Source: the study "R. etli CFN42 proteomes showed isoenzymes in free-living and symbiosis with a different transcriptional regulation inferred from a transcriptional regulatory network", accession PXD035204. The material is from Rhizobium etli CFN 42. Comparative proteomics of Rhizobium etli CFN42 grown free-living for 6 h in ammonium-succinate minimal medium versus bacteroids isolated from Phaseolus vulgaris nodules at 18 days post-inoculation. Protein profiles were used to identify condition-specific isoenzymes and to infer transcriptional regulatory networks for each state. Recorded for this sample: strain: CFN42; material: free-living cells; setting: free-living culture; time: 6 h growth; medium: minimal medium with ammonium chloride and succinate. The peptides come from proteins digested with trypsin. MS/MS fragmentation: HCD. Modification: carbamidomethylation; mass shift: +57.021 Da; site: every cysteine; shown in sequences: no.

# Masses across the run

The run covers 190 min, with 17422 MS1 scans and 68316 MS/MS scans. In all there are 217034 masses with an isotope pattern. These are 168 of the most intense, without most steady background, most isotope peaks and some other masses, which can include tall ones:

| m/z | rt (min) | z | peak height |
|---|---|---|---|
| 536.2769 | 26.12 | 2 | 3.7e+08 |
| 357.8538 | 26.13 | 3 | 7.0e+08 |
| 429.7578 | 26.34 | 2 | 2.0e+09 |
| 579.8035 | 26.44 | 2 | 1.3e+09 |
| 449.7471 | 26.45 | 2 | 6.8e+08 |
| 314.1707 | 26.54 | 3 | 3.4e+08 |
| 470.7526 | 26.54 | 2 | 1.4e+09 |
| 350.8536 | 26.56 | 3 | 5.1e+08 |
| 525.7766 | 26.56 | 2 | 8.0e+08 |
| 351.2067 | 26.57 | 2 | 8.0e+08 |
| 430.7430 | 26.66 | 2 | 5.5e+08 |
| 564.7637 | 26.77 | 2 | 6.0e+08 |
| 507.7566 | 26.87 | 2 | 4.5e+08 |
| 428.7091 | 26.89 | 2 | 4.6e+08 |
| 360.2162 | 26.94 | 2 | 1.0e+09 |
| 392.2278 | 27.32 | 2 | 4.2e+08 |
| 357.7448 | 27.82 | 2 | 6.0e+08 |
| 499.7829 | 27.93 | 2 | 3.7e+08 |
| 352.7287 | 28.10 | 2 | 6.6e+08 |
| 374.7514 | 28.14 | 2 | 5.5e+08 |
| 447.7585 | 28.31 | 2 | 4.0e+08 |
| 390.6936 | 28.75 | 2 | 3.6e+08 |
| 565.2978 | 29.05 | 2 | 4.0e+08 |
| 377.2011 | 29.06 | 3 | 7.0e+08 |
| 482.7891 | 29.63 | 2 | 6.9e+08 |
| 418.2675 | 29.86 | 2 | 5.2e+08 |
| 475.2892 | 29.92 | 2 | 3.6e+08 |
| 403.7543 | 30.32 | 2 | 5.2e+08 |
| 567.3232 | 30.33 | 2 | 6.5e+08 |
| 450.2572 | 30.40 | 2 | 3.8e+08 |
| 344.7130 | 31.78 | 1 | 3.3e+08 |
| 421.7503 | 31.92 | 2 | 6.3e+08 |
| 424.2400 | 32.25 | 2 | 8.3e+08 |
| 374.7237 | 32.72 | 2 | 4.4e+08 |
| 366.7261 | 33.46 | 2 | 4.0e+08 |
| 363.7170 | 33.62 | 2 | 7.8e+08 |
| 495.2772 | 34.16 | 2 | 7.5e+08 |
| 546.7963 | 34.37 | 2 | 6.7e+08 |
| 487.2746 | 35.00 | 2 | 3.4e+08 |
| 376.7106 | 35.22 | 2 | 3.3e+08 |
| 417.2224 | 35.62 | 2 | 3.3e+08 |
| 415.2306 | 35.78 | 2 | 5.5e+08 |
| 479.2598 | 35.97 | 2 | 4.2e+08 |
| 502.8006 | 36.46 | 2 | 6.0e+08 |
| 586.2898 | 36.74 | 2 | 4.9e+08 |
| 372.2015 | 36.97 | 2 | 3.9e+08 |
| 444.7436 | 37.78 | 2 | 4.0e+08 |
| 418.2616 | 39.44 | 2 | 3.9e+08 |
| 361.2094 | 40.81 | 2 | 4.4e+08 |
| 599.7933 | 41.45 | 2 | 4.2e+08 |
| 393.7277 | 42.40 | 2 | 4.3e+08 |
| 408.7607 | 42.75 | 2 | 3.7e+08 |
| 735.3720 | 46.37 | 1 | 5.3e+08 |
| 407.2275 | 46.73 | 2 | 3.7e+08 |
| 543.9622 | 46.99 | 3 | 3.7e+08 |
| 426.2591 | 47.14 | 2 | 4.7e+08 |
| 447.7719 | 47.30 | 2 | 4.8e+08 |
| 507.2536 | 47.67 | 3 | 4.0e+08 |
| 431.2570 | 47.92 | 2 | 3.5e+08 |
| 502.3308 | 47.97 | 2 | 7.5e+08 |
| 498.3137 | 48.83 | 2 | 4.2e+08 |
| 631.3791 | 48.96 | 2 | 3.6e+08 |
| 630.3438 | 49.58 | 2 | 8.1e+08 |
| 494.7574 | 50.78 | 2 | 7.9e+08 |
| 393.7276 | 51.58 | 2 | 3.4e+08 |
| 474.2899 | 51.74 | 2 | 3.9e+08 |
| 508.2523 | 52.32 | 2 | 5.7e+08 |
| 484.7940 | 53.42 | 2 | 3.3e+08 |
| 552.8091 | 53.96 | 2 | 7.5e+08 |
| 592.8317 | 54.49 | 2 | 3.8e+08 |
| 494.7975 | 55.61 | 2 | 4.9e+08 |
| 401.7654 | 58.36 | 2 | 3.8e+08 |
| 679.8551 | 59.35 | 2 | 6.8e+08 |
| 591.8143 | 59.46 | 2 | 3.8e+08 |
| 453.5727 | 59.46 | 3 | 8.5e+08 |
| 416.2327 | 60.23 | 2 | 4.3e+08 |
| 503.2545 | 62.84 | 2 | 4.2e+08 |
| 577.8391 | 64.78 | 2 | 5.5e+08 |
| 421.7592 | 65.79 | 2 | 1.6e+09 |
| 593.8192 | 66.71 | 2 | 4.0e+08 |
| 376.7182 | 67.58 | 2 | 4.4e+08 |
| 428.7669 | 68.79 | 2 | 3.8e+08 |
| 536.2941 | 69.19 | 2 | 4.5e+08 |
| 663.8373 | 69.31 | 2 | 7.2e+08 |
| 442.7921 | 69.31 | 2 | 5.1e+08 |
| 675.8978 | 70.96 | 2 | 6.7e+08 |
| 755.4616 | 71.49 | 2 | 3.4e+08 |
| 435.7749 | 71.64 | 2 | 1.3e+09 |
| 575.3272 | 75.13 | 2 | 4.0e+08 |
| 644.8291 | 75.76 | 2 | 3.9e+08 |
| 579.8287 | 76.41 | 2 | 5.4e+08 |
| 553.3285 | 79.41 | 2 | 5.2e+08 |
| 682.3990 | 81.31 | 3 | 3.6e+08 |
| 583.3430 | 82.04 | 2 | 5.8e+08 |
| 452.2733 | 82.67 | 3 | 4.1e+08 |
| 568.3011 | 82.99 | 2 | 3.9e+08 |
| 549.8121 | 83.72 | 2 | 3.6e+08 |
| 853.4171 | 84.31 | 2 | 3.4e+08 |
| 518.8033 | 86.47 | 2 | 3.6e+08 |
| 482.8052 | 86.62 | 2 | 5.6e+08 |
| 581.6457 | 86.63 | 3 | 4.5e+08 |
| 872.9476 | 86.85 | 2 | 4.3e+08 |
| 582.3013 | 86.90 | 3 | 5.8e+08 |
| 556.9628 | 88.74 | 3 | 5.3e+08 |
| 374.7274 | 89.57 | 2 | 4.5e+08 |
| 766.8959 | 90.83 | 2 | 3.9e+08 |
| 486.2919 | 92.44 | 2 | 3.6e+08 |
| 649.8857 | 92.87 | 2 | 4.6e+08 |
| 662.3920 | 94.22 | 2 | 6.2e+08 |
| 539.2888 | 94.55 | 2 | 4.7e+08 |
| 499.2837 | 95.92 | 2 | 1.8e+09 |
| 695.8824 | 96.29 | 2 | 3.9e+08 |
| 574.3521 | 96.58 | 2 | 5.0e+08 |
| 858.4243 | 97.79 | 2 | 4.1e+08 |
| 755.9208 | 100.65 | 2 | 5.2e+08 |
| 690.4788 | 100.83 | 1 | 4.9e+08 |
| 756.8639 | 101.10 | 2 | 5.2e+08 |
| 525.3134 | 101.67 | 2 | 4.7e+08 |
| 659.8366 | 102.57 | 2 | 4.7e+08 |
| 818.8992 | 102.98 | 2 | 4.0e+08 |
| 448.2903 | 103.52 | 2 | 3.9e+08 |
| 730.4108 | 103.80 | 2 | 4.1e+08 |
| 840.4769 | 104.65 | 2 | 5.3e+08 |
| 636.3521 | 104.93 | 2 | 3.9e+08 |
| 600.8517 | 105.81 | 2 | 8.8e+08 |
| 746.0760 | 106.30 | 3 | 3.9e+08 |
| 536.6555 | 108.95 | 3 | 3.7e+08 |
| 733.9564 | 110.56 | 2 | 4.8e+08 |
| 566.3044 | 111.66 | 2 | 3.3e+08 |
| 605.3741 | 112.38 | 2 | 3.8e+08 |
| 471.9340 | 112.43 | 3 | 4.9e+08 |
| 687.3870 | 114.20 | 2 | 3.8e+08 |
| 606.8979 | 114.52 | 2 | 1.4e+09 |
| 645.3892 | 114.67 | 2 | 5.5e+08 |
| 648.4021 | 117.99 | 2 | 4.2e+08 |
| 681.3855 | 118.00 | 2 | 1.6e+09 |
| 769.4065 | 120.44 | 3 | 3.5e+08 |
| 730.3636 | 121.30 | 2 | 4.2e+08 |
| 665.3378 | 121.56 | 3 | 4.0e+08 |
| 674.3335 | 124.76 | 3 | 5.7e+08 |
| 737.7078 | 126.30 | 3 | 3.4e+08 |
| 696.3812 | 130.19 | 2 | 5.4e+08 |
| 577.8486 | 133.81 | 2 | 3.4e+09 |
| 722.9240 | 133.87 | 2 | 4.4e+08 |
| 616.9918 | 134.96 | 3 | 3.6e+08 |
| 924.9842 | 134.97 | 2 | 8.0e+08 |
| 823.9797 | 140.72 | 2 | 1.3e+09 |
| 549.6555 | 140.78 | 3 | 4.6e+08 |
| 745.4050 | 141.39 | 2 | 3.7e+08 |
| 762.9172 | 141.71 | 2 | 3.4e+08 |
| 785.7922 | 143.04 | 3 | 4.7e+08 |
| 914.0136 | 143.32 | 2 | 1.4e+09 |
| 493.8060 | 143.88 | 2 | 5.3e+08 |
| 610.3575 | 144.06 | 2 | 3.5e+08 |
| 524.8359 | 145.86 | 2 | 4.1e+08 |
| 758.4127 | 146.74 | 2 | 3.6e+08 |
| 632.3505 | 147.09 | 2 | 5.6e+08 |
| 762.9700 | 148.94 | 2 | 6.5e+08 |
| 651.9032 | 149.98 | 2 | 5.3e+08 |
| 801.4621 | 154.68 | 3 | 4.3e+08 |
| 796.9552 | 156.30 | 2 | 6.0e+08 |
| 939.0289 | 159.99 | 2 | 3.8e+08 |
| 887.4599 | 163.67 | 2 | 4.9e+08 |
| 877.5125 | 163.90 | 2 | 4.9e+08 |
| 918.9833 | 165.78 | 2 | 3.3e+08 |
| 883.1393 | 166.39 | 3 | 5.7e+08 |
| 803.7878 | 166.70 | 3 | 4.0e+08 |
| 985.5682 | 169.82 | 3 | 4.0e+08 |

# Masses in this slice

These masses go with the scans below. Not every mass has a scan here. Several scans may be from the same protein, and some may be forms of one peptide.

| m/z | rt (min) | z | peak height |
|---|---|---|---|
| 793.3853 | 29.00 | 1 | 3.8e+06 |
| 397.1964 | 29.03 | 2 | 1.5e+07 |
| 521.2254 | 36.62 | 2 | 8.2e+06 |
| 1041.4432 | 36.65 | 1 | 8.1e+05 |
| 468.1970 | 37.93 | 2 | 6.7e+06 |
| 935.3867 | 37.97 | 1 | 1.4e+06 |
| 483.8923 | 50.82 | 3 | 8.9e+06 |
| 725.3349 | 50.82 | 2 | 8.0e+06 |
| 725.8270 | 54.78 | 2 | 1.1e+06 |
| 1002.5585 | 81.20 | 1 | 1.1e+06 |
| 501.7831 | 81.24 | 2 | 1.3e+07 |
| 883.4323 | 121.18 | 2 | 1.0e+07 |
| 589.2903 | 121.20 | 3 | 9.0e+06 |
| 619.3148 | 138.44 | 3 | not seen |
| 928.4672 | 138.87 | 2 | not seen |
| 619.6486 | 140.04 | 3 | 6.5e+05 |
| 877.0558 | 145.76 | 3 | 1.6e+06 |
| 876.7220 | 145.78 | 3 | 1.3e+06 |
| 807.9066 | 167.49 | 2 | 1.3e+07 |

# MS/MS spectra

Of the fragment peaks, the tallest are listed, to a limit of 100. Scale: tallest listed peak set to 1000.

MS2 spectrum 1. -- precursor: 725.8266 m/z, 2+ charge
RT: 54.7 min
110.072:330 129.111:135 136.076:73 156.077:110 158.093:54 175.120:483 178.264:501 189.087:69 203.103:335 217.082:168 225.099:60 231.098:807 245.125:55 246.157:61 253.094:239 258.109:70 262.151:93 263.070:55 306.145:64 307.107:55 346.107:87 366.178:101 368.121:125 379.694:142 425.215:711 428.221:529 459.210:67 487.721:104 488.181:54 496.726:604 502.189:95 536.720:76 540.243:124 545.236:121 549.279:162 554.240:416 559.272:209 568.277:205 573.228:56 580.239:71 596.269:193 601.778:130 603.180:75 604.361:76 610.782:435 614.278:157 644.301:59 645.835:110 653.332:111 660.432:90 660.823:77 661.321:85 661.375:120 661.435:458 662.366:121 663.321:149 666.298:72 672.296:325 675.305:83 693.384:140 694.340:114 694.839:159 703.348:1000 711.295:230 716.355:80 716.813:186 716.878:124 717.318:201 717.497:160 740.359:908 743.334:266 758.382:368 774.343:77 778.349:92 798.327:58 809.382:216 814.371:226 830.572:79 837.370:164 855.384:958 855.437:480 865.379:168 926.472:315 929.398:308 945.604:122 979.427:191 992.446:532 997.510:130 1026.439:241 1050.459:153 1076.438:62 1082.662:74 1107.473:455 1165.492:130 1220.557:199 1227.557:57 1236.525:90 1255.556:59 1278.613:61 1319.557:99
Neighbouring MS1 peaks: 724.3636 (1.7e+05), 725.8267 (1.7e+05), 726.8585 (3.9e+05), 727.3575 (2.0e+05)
Marked peaks:
175.12 y1 +R
262.15 y2 +S
425.22 y3 +Y
540.24 y4 +D
653.33 y5 +I
740.36 y6 +S
855.38 y7 +N(deam)
992.45 y8 +H
496.73 y8²⁺
1107.47 y9 +D
554.24 y9²⁺
1220.56 y10 +I
610.78 y10²⁺
675.31 y11²⁺ +E
231.10 b2 +TE
459.21 b4 +ID
596.27 b5 +H
711.30 b6 +N(deam)
798.33 b7 +S
1026.44 b9 +ID
158.09 y1-NH3
245.13 y2-NH3
837.37 y7-H2O
487.72 y8-H2O²⁺
545.24 y9-H2O²⁺
601.78 y10-H2O²⁺
666.30 y11-H2O²⁺
203.10 a2
568.28 a5
717.32 prec-NH3²⁺
225.10 int(DH-CO)
253.09 int(DH)
366.18 int(IDH)
368.12 int(DHN(deam))
110.07 imm. H
136.08 imm. Y
Best match: TEIDHN(deam)SIDYSR
Probability: 99%
From: Sarcosine dehydrogenase protein (RHE_PE00084, Q2K078)

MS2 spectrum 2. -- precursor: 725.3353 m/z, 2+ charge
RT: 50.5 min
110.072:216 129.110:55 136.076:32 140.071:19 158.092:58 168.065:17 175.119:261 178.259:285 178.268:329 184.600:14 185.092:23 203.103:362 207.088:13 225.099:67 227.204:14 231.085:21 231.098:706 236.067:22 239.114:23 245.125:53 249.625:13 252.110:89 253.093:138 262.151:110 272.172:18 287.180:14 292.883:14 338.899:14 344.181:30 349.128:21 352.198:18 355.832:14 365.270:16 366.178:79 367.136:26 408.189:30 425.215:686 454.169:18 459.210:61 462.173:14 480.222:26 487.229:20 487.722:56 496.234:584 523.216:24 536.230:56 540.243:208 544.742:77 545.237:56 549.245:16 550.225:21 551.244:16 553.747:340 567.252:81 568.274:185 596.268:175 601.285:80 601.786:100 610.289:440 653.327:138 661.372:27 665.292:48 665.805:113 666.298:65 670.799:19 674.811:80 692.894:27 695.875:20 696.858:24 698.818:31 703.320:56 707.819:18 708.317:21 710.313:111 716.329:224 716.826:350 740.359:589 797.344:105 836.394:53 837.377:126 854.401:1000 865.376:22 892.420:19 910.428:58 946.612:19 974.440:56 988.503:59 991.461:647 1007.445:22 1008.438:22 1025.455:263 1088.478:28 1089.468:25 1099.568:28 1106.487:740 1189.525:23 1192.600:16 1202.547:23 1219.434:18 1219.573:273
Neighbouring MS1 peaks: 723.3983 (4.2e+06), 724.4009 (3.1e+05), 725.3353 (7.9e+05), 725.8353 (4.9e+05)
Compared with scan 1, the neutral mass is about 0.98 Da lighter. Shared peaks include scan 1's b4, b5, y1, y2, y3, y4, y5 and y6. Moved by the same mass: that scan's b6 to 710.31, b7 to 797.34, b9 to 1025.46, y7 to 854.40, y8 to 991.46.
Marked peaks:
175.12 y1 +R
262.15 y2 +S
425.22 y3 +Y
540.24 y4 +D
653.33 y5 +I
740.36 y6 +S
854.40 y7 +N
991.46 y8 +H
496.23 y8²⁺
1106.49 y9 +D
553.75 y9²⁺
1219.57 y10 +I
610.29 y10²⁺
674.81 y11²⁺ +E
231.10 b2 +TE
344.18 b3 +I
459.21 b4 +D
596.27 b5 +H
710.31 b6 +N
797.34 b7 +S
910.43 b8 +I
1025.46 b9 +D
158.09 y1-NH3
245.13 y2-NH3
408.19 y3-NH3
523.22 y4-NH3
836.39 y7-H2O
837.38 y7-NH3
974.44 y8-NH3
487.23 y8-H2O²⁺
487.72 y8-NH3²⁺
1088.48 y9-H2O
1089.47 y9-NH3
544.74 y9-H2O²⁺
545.24 y9-NH3²⁺
1202.55 y10-NH3
601.29 y10-H2O²⁺
665.81 y11-H2O²⁺
666.30 y11-NH3²⁺
892.42 b8-H2O
1007.45 b9-H2O
1008.44 b9-NH3
203.10 a2
568.27 a5
716.33 prec-H2O²⁺
716.83 prec-NH3²⁺
225.10 int(DH-CO)
252.11 int(HN)
253.09 int(DH)
366.18 int(IDH)
367.14 int(DHN)
454.17 int(DHNS)
480.22 int(IDHN)
110.07 imm. H
136.08 imm. Y
601.79 y10-H2O²⁺+i
Best match: TEIDHNSIDYSR
Probability: 99%
From: Sarcosine dehydrogenase protein (RHE_PE00084, Q2K078)

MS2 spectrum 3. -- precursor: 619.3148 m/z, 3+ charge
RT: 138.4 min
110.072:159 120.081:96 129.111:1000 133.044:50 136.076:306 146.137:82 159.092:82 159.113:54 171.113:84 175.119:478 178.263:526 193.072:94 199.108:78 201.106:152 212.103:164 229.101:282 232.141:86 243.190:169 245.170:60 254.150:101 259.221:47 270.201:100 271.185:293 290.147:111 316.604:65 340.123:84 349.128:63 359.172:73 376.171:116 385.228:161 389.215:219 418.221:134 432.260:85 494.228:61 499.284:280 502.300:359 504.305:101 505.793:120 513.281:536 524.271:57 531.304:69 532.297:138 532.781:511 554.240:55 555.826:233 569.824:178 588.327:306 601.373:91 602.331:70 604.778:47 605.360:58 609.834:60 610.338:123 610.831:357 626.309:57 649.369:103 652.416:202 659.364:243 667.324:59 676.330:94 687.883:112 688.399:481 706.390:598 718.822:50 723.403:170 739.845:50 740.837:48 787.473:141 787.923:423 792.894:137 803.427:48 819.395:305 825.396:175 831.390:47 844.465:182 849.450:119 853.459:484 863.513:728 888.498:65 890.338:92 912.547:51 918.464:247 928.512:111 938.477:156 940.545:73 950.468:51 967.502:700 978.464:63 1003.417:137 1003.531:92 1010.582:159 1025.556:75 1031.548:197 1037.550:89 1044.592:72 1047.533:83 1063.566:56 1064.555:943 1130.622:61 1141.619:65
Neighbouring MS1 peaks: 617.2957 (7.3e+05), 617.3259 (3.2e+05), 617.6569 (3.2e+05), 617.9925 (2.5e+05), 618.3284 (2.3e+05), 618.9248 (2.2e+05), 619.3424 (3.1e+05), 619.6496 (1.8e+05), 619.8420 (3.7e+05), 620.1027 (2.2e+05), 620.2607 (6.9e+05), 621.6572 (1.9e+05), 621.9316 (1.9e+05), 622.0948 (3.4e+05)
Marked peaks:
175.12 y1 +R
232.14 y2 +G
418.22 y3 +W
531.30 y4 +L
588.33 y5 +G
659.36 y6 +A
819.40 y7 +C
918.46 y8 +V
1031.55 y9 +I
1130.62 y10 +V
792.89 y14²⁺
825.40 b8
938.48 b9 +I
1037.55 b10 +V
254.15 b3-H2O
110.07 imm. H
133.04 imm. C(cam)
159.09 imm. W
Best match: GTIMADHVIVCAGLWGR
Probability: 99%
From: Sarcosine dehydrogenase protein (RHE_PE00084, Q2K078)

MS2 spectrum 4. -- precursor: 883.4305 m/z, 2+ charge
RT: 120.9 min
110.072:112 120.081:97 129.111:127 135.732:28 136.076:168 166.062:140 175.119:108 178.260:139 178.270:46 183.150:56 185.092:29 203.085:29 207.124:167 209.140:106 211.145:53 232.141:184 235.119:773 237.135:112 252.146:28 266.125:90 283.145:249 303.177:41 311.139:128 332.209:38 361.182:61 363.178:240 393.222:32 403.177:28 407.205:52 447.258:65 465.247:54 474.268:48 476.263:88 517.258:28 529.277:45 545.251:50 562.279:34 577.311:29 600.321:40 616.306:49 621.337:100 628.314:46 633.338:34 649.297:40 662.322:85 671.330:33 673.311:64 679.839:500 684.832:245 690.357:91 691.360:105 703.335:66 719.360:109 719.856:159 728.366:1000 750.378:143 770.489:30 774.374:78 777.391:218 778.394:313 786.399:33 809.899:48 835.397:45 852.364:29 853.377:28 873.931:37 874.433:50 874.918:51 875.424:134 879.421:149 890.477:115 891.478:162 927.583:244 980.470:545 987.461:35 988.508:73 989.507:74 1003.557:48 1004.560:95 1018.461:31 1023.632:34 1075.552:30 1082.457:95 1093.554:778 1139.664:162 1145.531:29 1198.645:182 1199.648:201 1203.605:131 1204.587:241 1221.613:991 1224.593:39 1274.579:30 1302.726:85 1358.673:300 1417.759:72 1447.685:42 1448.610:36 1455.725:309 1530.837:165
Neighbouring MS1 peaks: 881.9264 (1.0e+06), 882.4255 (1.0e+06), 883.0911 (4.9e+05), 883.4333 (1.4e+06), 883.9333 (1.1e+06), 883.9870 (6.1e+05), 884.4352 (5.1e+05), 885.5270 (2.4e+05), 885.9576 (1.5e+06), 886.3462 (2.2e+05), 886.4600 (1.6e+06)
Marked peaks:
175.12 y1 +R
232.14 y2 +G
361.18 y3 +E
474.27 y4 +I
621.34 y5 +F
750.38 y6 +E
879.42 y7 +E
980.47 y8 +T
1093.55 y9 +L
1221.61 y10 +Q
1358.67 y11 +H
679.84 y11²⁺
1455.73 y12 +P
728.37 y12²⁺
809.90 y13²⁺ +Y
311.14 b2 +FY
545.25 b4 +PH
673.31 b5 +Q
786.40 b6 +L
1145.53 b9 +TEE
1075.55 y9-H2O
1203.61 y10-H2O
1204.59 y10-NH3
671.33 y11-NH3²⁺
719.36 y12-H2O²⁺
719.86 y12-NH3²⁺
1274.58 b10-H2O
283.15 a2
517.26 a4
874.43 prec-H2O²⁺
874.92 prec-NH3²⁺
207.12 int(PH-CO)
235.12 int(PH)
266.13 int(HQ)
363.18 int(PHQ)
476.26 int(PHQL)
577.31 int(PHQLT)
110.07 imm. H
120.08 imm. F
136.08 imm. Y
Best match: FYPHQLTEEFIEGR
Probability: 99%
From: Sarcosine dehydrogenase protein (RHE_PE00084, Q2K078)

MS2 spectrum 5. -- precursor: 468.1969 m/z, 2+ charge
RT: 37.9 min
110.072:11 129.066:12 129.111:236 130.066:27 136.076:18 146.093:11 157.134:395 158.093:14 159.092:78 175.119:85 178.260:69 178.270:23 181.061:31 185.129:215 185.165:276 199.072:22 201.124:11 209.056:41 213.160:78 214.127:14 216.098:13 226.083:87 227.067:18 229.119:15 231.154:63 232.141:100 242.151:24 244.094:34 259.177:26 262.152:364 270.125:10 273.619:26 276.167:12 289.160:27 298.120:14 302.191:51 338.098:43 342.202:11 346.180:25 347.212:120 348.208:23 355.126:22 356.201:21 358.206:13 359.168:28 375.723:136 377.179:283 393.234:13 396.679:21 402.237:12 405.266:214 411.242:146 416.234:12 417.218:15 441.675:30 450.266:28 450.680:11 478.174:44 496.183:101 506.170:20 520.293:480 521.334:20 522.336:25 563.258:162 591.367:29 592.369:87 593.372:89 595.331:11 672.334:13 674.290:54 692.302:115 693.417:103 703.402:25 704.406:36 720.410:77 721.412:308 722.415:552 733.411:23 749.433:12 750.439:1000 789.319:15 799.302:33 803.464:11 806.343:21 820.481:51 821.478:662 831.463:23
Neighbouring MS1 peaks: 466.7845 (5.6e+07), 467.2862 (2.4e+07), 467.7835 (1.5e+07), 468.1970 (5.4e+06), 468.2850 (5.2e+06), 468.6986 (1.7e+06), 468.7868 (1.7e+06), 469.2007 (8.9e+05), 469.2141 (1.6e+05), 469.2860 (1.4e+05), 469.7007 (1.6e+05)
Marked peaks:
175.12 y1 +R
262.15 y2 +S
377.18 y3 +D
563.26 y4 +W
692.30 y5 +E
806.34 y6 +N
244.09 b2 +EN
158.09 y1-NH3
359.17 y3-H2O
273.62 y4-NH3²⁺
674.29 y5-H2O
789.32 y6-NH3
226.08 b2-H2O
227.07 b2-NH3
355.13 b3-H2O
216.10 a2
159.09 imm. W
Best match: ENEWDSR
Probability: 99%
From: Sarcosine dehydrogenase protein (RHE_PE00084, Q2K078)

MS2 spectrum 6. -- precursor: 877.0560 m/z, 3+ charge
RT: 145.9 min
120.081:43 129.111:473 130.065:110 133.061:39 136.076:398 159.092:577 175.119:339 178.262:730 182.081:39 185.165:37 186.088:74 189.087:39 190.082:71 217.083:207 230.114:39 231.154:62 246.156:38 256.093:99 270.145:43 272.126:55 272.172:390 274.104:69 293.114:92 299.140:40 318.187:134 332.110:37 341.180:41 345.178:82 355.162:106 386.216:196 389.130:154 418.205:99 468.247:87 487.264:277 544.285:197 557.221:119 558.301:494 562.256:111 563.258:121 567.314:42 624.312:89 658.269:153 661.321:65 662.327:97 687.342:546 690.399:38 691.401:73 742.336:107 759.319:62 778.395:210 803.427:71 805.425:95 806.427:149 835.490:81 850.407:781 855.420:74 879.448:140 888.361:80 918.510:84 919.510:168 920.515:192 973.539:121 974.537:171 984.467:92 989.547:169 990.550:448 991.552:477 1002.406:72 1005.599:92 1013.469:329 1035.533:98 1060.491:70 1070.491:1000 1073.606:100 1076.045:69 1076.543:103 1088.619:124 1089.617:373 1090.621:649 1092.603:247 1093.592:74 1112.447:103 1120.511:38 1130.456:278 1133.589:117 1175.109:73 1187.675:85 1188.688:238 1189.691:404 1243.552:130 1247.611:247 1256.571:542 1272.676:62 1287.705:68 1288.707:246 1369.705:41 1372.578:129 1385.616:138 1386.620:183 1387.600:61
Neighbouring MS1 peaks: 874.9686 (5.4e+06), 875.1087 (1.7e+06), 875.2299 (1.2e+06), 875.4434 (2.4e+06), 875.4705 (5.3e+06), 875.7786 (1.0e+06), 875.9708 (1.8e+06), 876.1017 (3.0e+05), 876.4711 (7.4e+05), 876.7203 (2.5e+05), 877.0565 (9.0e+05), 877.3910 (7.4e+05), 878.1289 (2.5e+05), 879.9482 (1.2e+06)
Marked peaks:
175.12 y1 +R
272.17 y2 +P
386.22 y3 +N
487.26 y4 +T
558.30 y5 +A
687.34 y6 +E
850.41 y7 +Y
1013.47 y8 +Y
1070.49 y9 +G
1256.57 y10 +W
1385.62 y11 +E
1120.51 y20²⁺
217.08 b2 +DT
274.10 b3 +G
389.13 b4 +D
557.22 b6 +PA
658.27 b7 +T
759.32 b8 +T
888.36 b9 +E
1002.41 b11 +GG
1130.46 b12 +Q
1243.55 b13 +I
1372.58 b14 +E
256.09 b3-H2O
1112.45 b12-H2O
189.09 a2
186.09 int(GQ)
270.15 int(PAT)
293.11 int(YE)
136.08 imm. Y
159.09 imm. W
1386.62 y11+i
Best match: DTGDPATTEGGQIEWGYYEATNPR picked at isotope +1
Probability: 99%
From: Sarcosine dehydrogenase protein (RHE_PE00084, Q2K078)

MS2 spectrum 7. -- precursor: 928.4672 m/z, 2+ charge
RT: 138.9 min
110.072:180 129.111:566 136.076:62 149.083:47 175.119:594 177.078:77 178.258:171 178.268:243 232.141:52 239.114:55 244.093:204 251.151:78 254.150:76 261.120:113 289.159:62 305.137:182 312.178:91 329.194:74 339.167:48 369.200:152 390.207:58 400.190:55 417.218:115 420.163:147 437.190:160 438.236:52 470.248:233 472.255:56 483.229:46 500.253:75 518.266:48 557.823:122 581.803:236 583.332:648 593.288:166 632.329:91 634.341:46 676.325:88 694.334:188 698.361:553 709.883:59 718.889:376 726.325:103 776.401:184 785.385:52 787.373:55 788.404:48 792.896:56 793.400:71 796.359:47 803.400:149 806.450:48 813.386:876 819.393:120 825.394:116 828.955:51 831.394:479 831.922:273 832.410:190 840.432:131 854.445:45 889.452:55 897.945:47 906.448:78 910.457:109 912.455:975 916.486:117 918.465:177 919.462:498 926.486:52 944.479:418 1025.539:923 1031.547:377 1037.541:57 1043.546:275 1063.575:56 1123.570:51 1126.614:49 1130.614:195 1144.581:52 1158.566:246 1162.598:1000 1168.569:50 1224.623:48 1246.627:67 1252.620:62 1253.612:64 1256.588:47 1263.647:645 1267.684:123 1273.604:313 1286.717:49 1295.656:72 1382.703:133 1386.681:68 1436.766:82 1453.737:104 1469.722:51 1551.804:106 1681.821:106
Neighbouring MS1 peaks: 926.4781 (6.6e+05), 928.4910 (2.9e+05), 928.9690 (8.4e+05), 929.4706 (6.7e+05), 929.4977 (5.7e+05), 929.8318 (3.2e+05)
Same neutral mass as scan 3, in a different charge state and at about the same time. The peaks in common include that scan's b10, y1, y2, y7, y8, y9, y10 and y14²⁺.
Marked peaks:
175.12 y1 +R
232.14 y2 +G
819.39 y7
918.47 y8 +V
1031.55 y9 +I
1130.61 y10 +V
1267.68 y11 +H
634.34 y11²⁺
1382.70 y12 +D
1453.74 y13 +A
792.90 y14²⁺ +M
726.33 b7
825.39 b8 +V
1037.54 b10 +IV
1681.82 b16
840.43 y15-H2O²⁺
254.15 b3-H2O
832.41 b16-H2O²⁺
919.46 prec-H2O²⁺
110.07 imm. H
793.40 y14²⁺+i
Best match: GTIMADHVIVCAGLWGR
Probability: 99%
From: Sarcosine dehydrogenase protein (RHE_PE00084, Q2K078)

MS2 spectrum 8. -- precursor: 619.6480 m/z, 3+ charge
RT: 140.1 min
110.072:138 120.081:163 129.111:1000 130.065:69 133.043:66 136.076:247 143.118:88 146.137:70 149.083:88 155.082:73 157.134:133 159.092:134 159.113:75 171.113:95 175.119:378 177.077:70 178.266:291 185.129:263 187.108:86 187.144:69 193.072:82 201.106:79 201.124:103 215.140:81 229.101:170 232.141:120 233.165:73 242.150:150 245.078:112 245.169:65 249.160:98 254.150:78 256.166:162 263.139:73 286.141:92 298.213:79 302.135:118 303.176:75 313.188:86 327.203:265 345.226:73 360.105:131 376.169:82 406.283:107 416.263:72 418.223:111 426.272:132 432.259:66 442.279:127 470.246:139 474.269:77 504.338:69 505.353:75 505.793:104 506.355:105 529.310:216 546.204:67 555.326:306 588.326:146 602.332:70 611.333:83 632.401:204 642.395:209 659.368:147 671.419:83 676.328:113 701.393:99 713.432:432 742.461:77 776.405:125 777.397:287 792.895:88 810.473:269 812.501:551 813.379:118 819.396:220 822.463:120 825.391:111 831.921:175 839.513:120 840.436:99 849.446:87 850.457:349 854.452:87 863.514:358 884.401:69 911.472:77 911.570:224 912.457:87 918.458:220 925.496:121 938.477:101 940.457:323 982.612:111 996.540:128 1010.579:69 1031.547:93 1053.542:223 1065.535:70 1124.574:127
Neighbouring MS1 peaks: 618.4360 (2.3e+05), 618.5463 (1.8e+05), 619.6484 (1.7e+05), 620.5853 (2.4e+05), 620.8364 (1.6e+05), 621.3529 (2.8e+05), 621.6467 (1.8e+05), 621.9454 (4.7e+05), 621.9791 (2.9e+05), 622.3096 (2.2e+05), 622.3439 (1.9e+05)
Marked peaks:
175.12 y1 +R
232.14 y2 +G
418.22 y3 +W
588.33 y5 +GL
659.37 y6 +A
819.40 y7 +C
918.46 y8 +V
1031.55 y9 +I
792.90 y14²⁺
849.45 y15²⁺ +I
825.39 b8
938.48 b9 +I
840.44 y15-H2O²⁺
254.15 b3-H2O
110.07 imm. H
133.04 imm. C(cam)
159.09 imm. W
Best match: GTIMADHVIVCAGLWGR picked at isotope +1
Probability: 99%
From: Sarcosine dehydrogenase protein (RHE_PE00084, Q2K078)

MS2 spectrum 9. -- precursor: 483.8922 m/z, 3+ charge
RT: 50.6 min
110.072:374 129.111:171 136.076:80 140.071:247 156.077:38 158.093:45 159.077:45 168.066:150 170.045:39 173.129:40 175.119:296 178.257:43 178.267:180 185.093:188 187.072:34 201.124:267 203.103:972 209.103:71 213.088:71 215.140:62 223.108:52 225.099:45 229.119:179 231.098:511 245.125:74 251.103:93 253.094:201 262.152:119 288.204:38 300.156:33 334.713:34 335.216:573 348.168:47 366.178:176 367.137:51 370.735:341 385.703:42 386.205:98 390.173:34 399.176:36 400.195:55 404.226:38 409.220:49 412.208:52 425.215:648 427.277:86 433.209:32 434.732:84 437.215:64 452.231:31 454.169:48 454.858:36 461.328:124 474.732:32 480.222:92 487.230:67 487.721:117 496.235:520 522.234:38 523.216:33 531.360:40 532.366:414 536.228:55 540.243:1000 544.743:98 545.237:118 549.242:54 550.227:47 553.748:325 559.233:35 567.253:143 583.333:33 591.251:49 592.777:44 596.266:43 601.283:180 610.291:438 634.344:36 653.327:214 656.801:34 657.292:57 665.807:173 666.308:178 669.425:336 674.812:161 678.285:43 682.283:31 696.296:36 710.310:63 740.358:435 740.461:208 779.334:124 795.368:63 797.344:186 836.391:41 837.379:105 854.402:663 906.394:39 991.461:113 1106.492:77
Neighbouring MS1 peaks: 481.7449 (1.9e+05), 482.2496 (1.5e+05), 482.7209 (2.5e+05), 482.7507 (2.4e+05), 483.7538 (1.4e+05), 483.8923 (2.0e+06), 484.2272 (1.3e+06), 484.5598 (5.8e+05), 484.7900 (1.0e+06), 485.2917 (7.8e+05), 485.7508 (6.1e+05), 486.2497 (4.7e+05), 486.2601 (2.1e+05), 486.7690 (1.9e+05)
The same neutral mass as scan 2, at another charge and at about the same time. Recurring here: that scan's y6, y7, y8, y8²⁺, y9, y9²⁺, y10²⁺ and y11²⁺.
Marked peaks:
175.12 y1 +R
262.15 y2 +S
425.22 y3 +Y
540.24 y4 +D
653.33 y5 +I
740.36 y6 +S
854.40 y7 +N
991.46 y8 +H
496.24 y8²⁺
1106.49 y9 +D
553.75 y9²⁺
610.29 y10²⁺ +I
674.81 y11²⁺ +E
231.10 b2 +TE
596.27 b5 +IDH
710.31 b6 +N
797.34 b7 +S
399.18 b7²⁺
158.09 y1-NH3
245.13 y2-NH3
522.23 y4-H2O
523.22 y4-NH3
836.39 y7-H2O
837.38 y7-NH3
487.23 y8-H2O²⁺
487.72 y8-NH3²⁺
544.74 y9-H2O²⁺
545.24 y9-NH3²⁺
601.28 y10-H2O²⁺
665.81 y11-H2O²⁺
213.09 b2-H2O
779.33 b7-H2O
390.17 b7-H2O²⁺
203.10 a2
173.13 int(SI-CO)
201.12 int(SI)
223.11 int(YS-CO)
225.10 int(DH-CO)
229.12 int(ID)
251.10 int(YS)
253.09 int(DH)
366.18 int(IDH)
367.14 int(DHN)
454.17 int(DHNS)
480.22 int(IDHN)
110.07 imm. H
136.08 imm. Y
666.31 y11-H2O²⁺+i
Best match: TEIDHNSIDYSR
Probability: 99%
From: Sarcosine dehydrogenase protein (RHE_PE00084, Q2K078)

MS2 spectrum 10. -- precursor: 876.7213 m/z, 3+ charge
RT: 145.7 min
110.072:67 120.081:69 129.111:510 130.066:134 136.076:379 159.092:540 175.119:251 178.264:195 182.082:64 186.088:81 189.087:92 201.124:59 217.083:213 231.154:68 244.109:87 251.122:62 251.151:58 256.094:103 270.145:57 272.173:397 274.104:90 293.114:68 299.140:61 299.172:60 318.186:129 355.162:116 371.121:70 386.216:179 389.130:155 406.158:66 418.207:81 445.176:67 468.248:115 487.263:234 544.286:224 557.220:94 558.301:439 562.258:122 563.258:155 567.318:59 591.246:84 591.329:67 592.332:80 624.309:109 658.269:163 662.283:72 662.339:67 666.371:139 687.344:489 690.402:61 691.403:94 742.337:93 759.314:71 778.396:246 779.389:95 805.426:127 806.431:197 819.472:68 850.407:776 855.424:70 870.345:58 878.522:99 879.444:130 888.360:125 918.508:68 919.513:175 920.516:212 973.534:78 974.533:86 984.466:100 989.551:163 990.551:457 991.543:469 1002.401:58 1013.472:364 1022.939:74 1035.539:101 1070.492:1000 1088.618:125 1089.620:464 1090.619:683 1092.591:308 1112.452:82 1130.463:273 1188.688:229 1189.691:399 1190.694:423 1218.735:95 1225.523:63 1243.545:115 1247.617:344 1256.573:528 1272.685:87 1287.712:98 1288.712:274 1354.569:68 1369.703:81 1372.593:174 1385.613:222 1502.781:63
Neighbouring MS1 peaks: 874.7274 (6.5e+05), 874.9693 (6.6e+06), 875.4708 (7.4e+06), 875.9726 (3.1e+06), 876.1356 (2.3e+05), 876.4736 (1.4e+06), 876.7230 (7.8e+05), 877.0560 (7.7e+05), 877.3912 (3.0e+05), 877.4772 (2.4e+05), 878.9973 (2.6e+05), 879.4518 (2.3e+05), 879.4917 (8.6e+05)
Marked peaks:
175.12 y1 +R
272.17 y2 +P
386.22 y3 +N
487.26 y4 +T
558.30 y5 +A
687.34 y6 +E
850.41 y7 +Y
1013.47 y8 +Y
1070.49 y9 +G
1256.57 y10 +W
1385.61 y11 +E
217.08 b2 +DT
274.10 b3 +G
389.13 b4 +D
557.22 b6 +PA
658.27 b7 +T
759.31 b8 +T
888.36 b9 +E
1002.40 b11 +GG
1130.46 b12 +Q
1243.55 b13 +I
1372.59 b14 +E
256.09 b3-H2O
371.12 b4-H2O
870.35 b9-H2O
1112.45 b12-H2O
1354.57 b14-H2O
189.09 a2
186.09 int(GQ)
244.11 int(WG)
270.15 int(PAT)
293.11 int(YE)
299.17 int(GQI)
136.08 imm. Y
159.09 imm. W
Best match: DTGDPATTEGGQIEWGYYEATNPR
Probability: 99%
From: Sarcosine dehydrogenase protein (RHE_PE00084, Q2K078)

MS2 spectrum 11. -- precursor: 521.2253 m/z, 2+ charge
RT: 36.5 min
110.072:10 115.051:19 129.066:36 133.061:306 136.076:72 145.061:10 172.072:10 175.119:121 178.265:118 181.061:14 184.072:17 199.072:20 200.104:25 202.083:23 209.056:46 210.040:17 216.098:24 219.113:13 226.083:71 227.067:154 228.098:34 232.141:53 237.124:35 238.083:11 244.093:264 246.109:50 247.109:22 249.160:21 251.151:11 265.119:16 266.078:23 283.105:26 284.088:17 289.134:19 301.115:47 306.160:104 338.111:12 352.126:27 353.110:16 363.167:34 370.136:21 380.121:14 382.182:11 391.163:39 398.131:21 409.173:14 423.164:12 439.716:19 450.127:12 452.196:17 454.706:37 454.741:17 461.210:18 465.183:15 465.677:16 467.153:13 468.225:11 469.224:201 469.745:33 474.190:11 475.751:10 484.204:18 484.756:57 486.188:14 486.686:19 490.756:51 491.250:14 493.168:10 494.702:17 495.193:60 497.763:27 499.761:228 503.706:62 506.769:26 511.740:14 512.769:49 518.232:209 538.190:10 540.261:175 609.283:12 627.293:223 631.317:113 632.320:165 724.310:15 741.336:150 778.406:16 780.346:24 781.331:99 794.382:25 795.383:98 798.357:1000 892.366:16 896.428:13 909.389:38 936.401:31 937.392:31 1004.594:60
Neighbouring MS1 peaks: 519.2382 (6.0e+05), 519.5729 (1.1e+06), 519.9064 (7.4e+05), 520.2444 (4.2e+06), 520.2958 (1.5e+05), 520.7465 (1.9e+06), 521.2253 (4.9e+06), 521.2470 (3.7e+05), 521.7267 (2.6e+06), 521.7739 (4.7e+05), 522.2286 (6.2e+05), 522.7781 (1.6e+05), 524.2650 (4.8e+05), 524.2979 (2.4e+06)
Marked peaks:
175.12 y1 +R
306.16 y2 +M
469.22 y3 +Y
540.26 y4 +A
627.29 y5 +S
741.34 y6 +N
798.36 y7 +G
244.09 b2 +DQ
301.12 b3 +G
289.13 y2-NH3
452.20 y3-NH3
609.28 y5-H2O
724.31 y6-NH3
780.35 y7-H2O
781.33 y7-NH3
909.39 y8-NH3
454.71 y8-H2O²⁺
226.08 b2-H2O
227.07 b2-NH3
283.11 b3-H2O
284.09 b3-NH3
398.13 b4-NH3
216.10 a2
172.07 int(GN)
184.07 int(NS-H2O)
202.08 int(NS)
136.08 imm. Y
Best match: DQGNSAYMR
Probability: 99%
From: Sarcosine dehydrogenase protein (RHE_PE00084, Q2K078)
Another precursor seems to contribute: SGTYIGNDGR/2 at m/z 520.24, with b2 145.06, y2 232.14, b3 246.11, b4 409.17, y4 461.21, y5 518.23, y6 631.32, y7 794.38

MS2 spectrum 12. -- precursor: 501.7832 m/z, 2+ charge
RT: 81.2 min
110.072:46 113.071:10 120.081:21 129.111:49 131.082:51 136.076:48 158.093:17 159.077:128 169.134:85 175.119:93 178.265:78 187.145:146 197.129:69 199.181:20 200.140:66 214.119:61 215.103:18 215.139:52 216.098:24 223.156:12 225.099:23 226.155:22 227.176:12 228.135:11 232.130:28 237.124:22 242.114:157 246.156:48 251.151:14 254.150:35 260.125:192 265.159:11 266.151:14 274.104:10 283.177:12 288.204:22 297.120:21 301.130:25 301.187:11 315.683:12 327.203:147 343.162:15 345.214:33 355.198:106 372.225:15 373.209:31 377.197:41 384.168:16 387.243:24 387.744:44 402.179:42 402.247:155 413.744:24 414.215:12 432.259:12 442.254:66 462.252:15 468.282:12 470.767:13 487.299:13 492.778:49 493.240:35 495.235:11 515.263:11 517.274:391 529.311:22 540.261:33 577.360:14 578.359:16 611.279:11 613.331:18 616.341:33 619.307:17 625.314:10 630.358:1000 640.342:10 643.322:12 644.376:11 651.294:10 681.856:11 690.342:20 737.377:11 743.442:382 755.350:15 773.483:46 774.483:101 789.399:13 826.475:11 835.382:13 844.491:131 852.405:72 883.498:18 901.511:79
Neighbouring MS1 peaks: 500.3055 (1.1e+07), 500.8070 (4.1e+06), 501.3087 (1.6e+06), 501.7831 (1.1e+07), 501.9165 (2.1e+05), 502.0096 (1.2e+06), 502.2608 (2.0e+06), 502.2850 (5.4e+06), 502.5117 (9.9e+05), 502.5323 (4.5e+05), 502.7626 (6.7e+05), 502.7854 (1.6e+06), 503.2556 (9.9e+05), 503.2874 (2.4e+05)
Marked peaks:
175.12 y1 +R
288.20 y2 +I
402.25 y3 +N
517.27 y4 +D
630.36 y5 +I
315.68 y5²⁺
743.44 y6 +I
372.23 y6²⁺
844.49 y7 +T
901.51 y8 +G
159.08 b2 +TG
260.13 b3 +T
373.21 b4 +I
158.09 y1-NH3
613.33 y5-NH3
826.48 y7-H2O
413.74 y7-H2O²⁺
883.50 y8-H2O
442.25 y8-H2O²⁺
242.11 b3-H2O
355.20 b4-H2O
468.28 b5-H2O
131.08 a2
232.13 a3
345.21 a4
492.78 prec-H2O²⁺
187.15 int(TI-CO)
197.13 int(TI-H2O)
199.18 int(II-CO)
200.14 int(NI-CO)
215.14 int(TI)
227.18 int(II)
228.14 int(NI)
343.16 int(IDN)
Best match: TGTIIDNIR
Probability: 99%
From: 2`,3`-cyclic-nucleotide 2`-phosphodiesterase protein (cpdB, Q2K9C5)

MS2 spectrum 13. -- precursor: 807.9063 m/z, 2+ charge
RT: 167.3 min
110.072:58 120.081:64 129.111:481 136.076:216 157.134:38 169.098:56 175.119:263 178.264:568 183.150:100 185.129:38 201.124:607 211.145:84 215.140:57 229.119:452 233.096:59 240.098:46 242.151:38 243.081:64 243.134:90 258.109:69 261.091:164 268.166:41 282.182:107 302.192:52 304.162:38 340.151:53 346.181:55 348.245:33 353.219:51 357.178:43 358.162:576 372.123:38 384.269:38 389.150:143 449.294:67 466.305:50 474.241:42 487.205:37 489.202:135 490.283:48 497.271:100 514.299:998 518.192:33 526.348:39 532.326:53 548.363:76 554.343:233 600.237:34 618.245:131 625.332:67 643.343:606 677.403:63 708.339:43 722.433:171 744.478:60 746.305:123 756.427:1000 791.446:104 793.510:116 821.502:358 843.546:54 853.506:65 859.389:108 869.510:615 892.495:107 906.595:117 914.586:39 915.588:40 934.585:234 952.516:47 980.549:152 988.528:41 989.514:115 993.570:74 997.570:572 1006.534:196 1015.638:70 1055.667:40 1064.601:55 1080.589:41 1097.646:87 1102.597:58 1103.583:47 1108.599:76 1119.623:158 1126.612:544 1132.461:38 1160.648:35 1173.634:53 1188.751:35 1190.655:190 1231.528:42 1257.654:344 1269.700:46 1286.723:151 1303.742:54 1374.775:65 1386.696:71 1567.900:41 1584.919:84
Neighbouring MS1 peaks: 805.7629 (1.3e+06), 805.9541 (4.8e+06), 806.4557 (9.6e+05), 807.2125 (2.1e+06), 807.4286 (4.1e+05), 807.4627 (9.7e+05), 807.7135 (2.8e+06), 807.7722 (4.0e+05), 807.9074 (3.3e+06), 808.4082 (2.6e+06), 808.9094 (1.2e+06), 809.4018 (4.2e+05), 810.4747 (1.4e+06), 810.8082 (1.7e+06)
Marked peaks:
175.12 y1 +R
304.16 y2 +E
514.30 y4 +PL
643.34 y5 +E
756.43 y6 +I
869.51 y7 +I
997.57 y8 +Q
1126.61 y9 +E
1257.65 y10 +M
1386.70 y11 +E
229.12 b2 +DL
358.16 b3 +E
489.20 b4 +M
618.25 b5 +E
746.31 b6 +Q
859.39 b7 +I
497.27 y4-NH3
625.33 y5-H2O
980.55 y8-NH3
490.28 y8-H2O²⁺
1108.60 y9-H2O
340.15 b3-H2O
600.24 b5-H2O
201.12 a2
183.15 int(PL-CO)
211.15 int(PL)
215.14 int(LE-CO)
233.10 int(EM-CO)
240.10 int(EQ-H2O)
242.15 int(QI)
243.08 int(EM-H2O)
243.13 int(LE)
258.11 int(EQ)
261.09 int(EM)
389.15 int(MEQ)
518.19 int(EMEQ)
Best match: DLEMEQIIEPLER
Probability: 50%
Competing matches: DLEMEQILEPLER - 50%
From: Sarcosine dehydrogenase protein (RHE_PE00084, Q2K078)

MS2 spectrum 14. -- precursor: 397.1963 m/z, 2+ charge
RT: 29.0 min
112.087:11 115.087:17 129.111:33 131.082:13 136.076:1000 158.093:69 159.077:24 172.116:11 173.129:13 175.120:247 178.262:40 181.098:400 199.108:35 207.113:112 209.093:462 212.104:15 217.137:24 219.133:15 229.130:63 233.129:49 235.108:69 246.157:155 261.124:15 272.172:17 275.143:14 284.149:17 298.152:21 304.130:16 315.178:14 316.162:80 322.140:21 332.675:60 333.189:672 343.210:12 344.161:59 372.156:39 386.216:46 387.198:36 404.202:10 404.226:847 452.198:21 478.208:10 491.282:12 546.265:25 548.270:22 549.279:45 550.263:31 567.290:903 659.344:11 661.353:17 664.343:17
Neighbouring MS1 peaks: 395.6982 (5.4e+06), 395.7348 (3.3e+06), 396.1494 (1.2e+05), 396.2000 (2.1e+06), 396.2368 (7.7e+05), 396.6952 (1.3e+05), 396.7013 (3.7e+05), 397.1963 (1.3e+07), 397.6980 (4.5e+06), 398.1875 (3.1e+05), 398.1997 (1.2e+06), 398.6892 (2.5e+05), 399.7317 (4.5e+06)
Marked peaks:
175.12 y1 +R
246.16 y2 +A
333.19 y3 +S
404.23 y4 +A
567.29 y5 +Y
284.15 y5²⁺
664.34 y6 +P
332.68 y6²⁺
158.09 y1-NH3
229.13 y2-NH3
315.18 y3-H2O
316.16 y3-NH3
386.22 y4-H2O
387.20 y4-NH3
549.28 y5-H2O
550.26 y5-NH3
275.14 y5-H2O²⁺
209.09 b2-H2O
372.16 b3-H2O
199.11 a2
131.08 int(AS-CO)
159.08 int(AS)
207.11 int(YA-CO)
233.13 int(PY-CO)
235.11 int(YA)
261.12 int(PY)
304.13 int(YAS-H2O)
322.14 int(YAS)
112.09 imm. R-NH3
136.08 imm. Y
Best match: EPYASAR
Probability: 99%
From: Sarcosine dehydrogenase protein (RHE_PE00084, Q2K078)

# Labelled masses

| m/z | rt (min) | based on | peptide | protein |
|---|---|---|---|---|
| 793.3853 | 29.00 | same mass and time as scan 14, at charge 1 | EPYASAR | Sarcosine dehydrogenase protein (Q2K078) |
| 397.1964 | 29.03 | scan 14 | EPYASAR | Sarcosine dehydrogenase protein (Q2K078) |
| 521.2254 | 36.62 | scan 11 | DQGNSAYMR | Sarcosine dehydrogenase protein (Q2K078) |
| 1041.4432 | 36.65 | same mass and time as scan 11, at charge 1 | DQGNSAYMR | Sarcosine dehydrogenase protein (Q2K078) |
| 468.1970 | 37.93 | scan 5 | ENEWDSR | Sarcosine dehydrogenase protein (Q2K078) |
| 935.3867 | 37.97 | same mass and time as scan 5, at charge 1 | ENEWDSR | Sarcosine dehydrogenase protein (Q2K078) |
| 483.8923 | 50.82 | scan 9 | TEIDHNSIDYSR | Sarcosine dehydrogenase protein (Q2K078) |
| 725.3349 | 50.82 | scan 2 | TEIDHNSIDYSR | Sarcosine dehydrogenase protein (Q2K078) |
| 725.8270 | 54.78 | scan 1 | TEIDHN(deam)SIDYSR | Sarcosine dehydrogenase protein (Q2K078) |
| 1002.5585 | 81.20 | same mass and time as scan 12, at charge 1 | TGTIIDNIR | cpdB |
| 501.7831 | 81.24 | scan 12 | TGTIIDNIR | cpdB |
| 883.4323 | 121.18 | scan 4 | FYPHQLTEEFIEGR | Sarcosine dehydrogenase protein (Q2K078) |
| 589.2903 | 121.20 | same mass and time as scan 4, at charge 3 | FYPHQLTEEFIEGR | Sarcosine dehydrogenase protein (Q2K078) |
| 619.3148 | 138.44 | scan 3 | GTIMADHVIVCAGLWGR | Sarcosine dehydrogenase protein (Q2K078) |
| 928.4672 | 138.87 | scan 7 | GTIMADHVIVCAGLWGR | Sarcosine dehydrogenase protein (Q2K078) |
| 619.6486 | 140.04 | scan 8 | GTIMADHVIVCAGLWGR picked at isotope +1 | Sarcosine dehydrogenase protein (Q2K078) |
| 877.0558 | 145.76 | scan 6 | DTGDPATTEGGQIEWGYYEATNPR picked at isotope +1 | Sarcosine dehydrogenase protein (Q2K078) |
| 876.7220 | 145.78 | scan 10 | DTGDPATTEGGQIEWGYYEATNPR | Sarcosine dehydrogenase protein (Q2K078) |
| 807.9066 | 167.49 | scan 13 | DLEMEQIIEPLER (I or L uncertain) | Sarcosine dehydrogenase protein (Q2K078) |

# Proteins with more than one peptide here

- Scans 1, 2, 3, 4, 5, 6, 7, 8, 9, 10, 11, 13 and 14: 8 peptides of Sarcosine dehydrogenase protein (RHE_PE00084, Q2K078). These scans cover residues 196-212, 254-286, 307-319, 388-413, 430-436 and 484-490 of its 853 residues.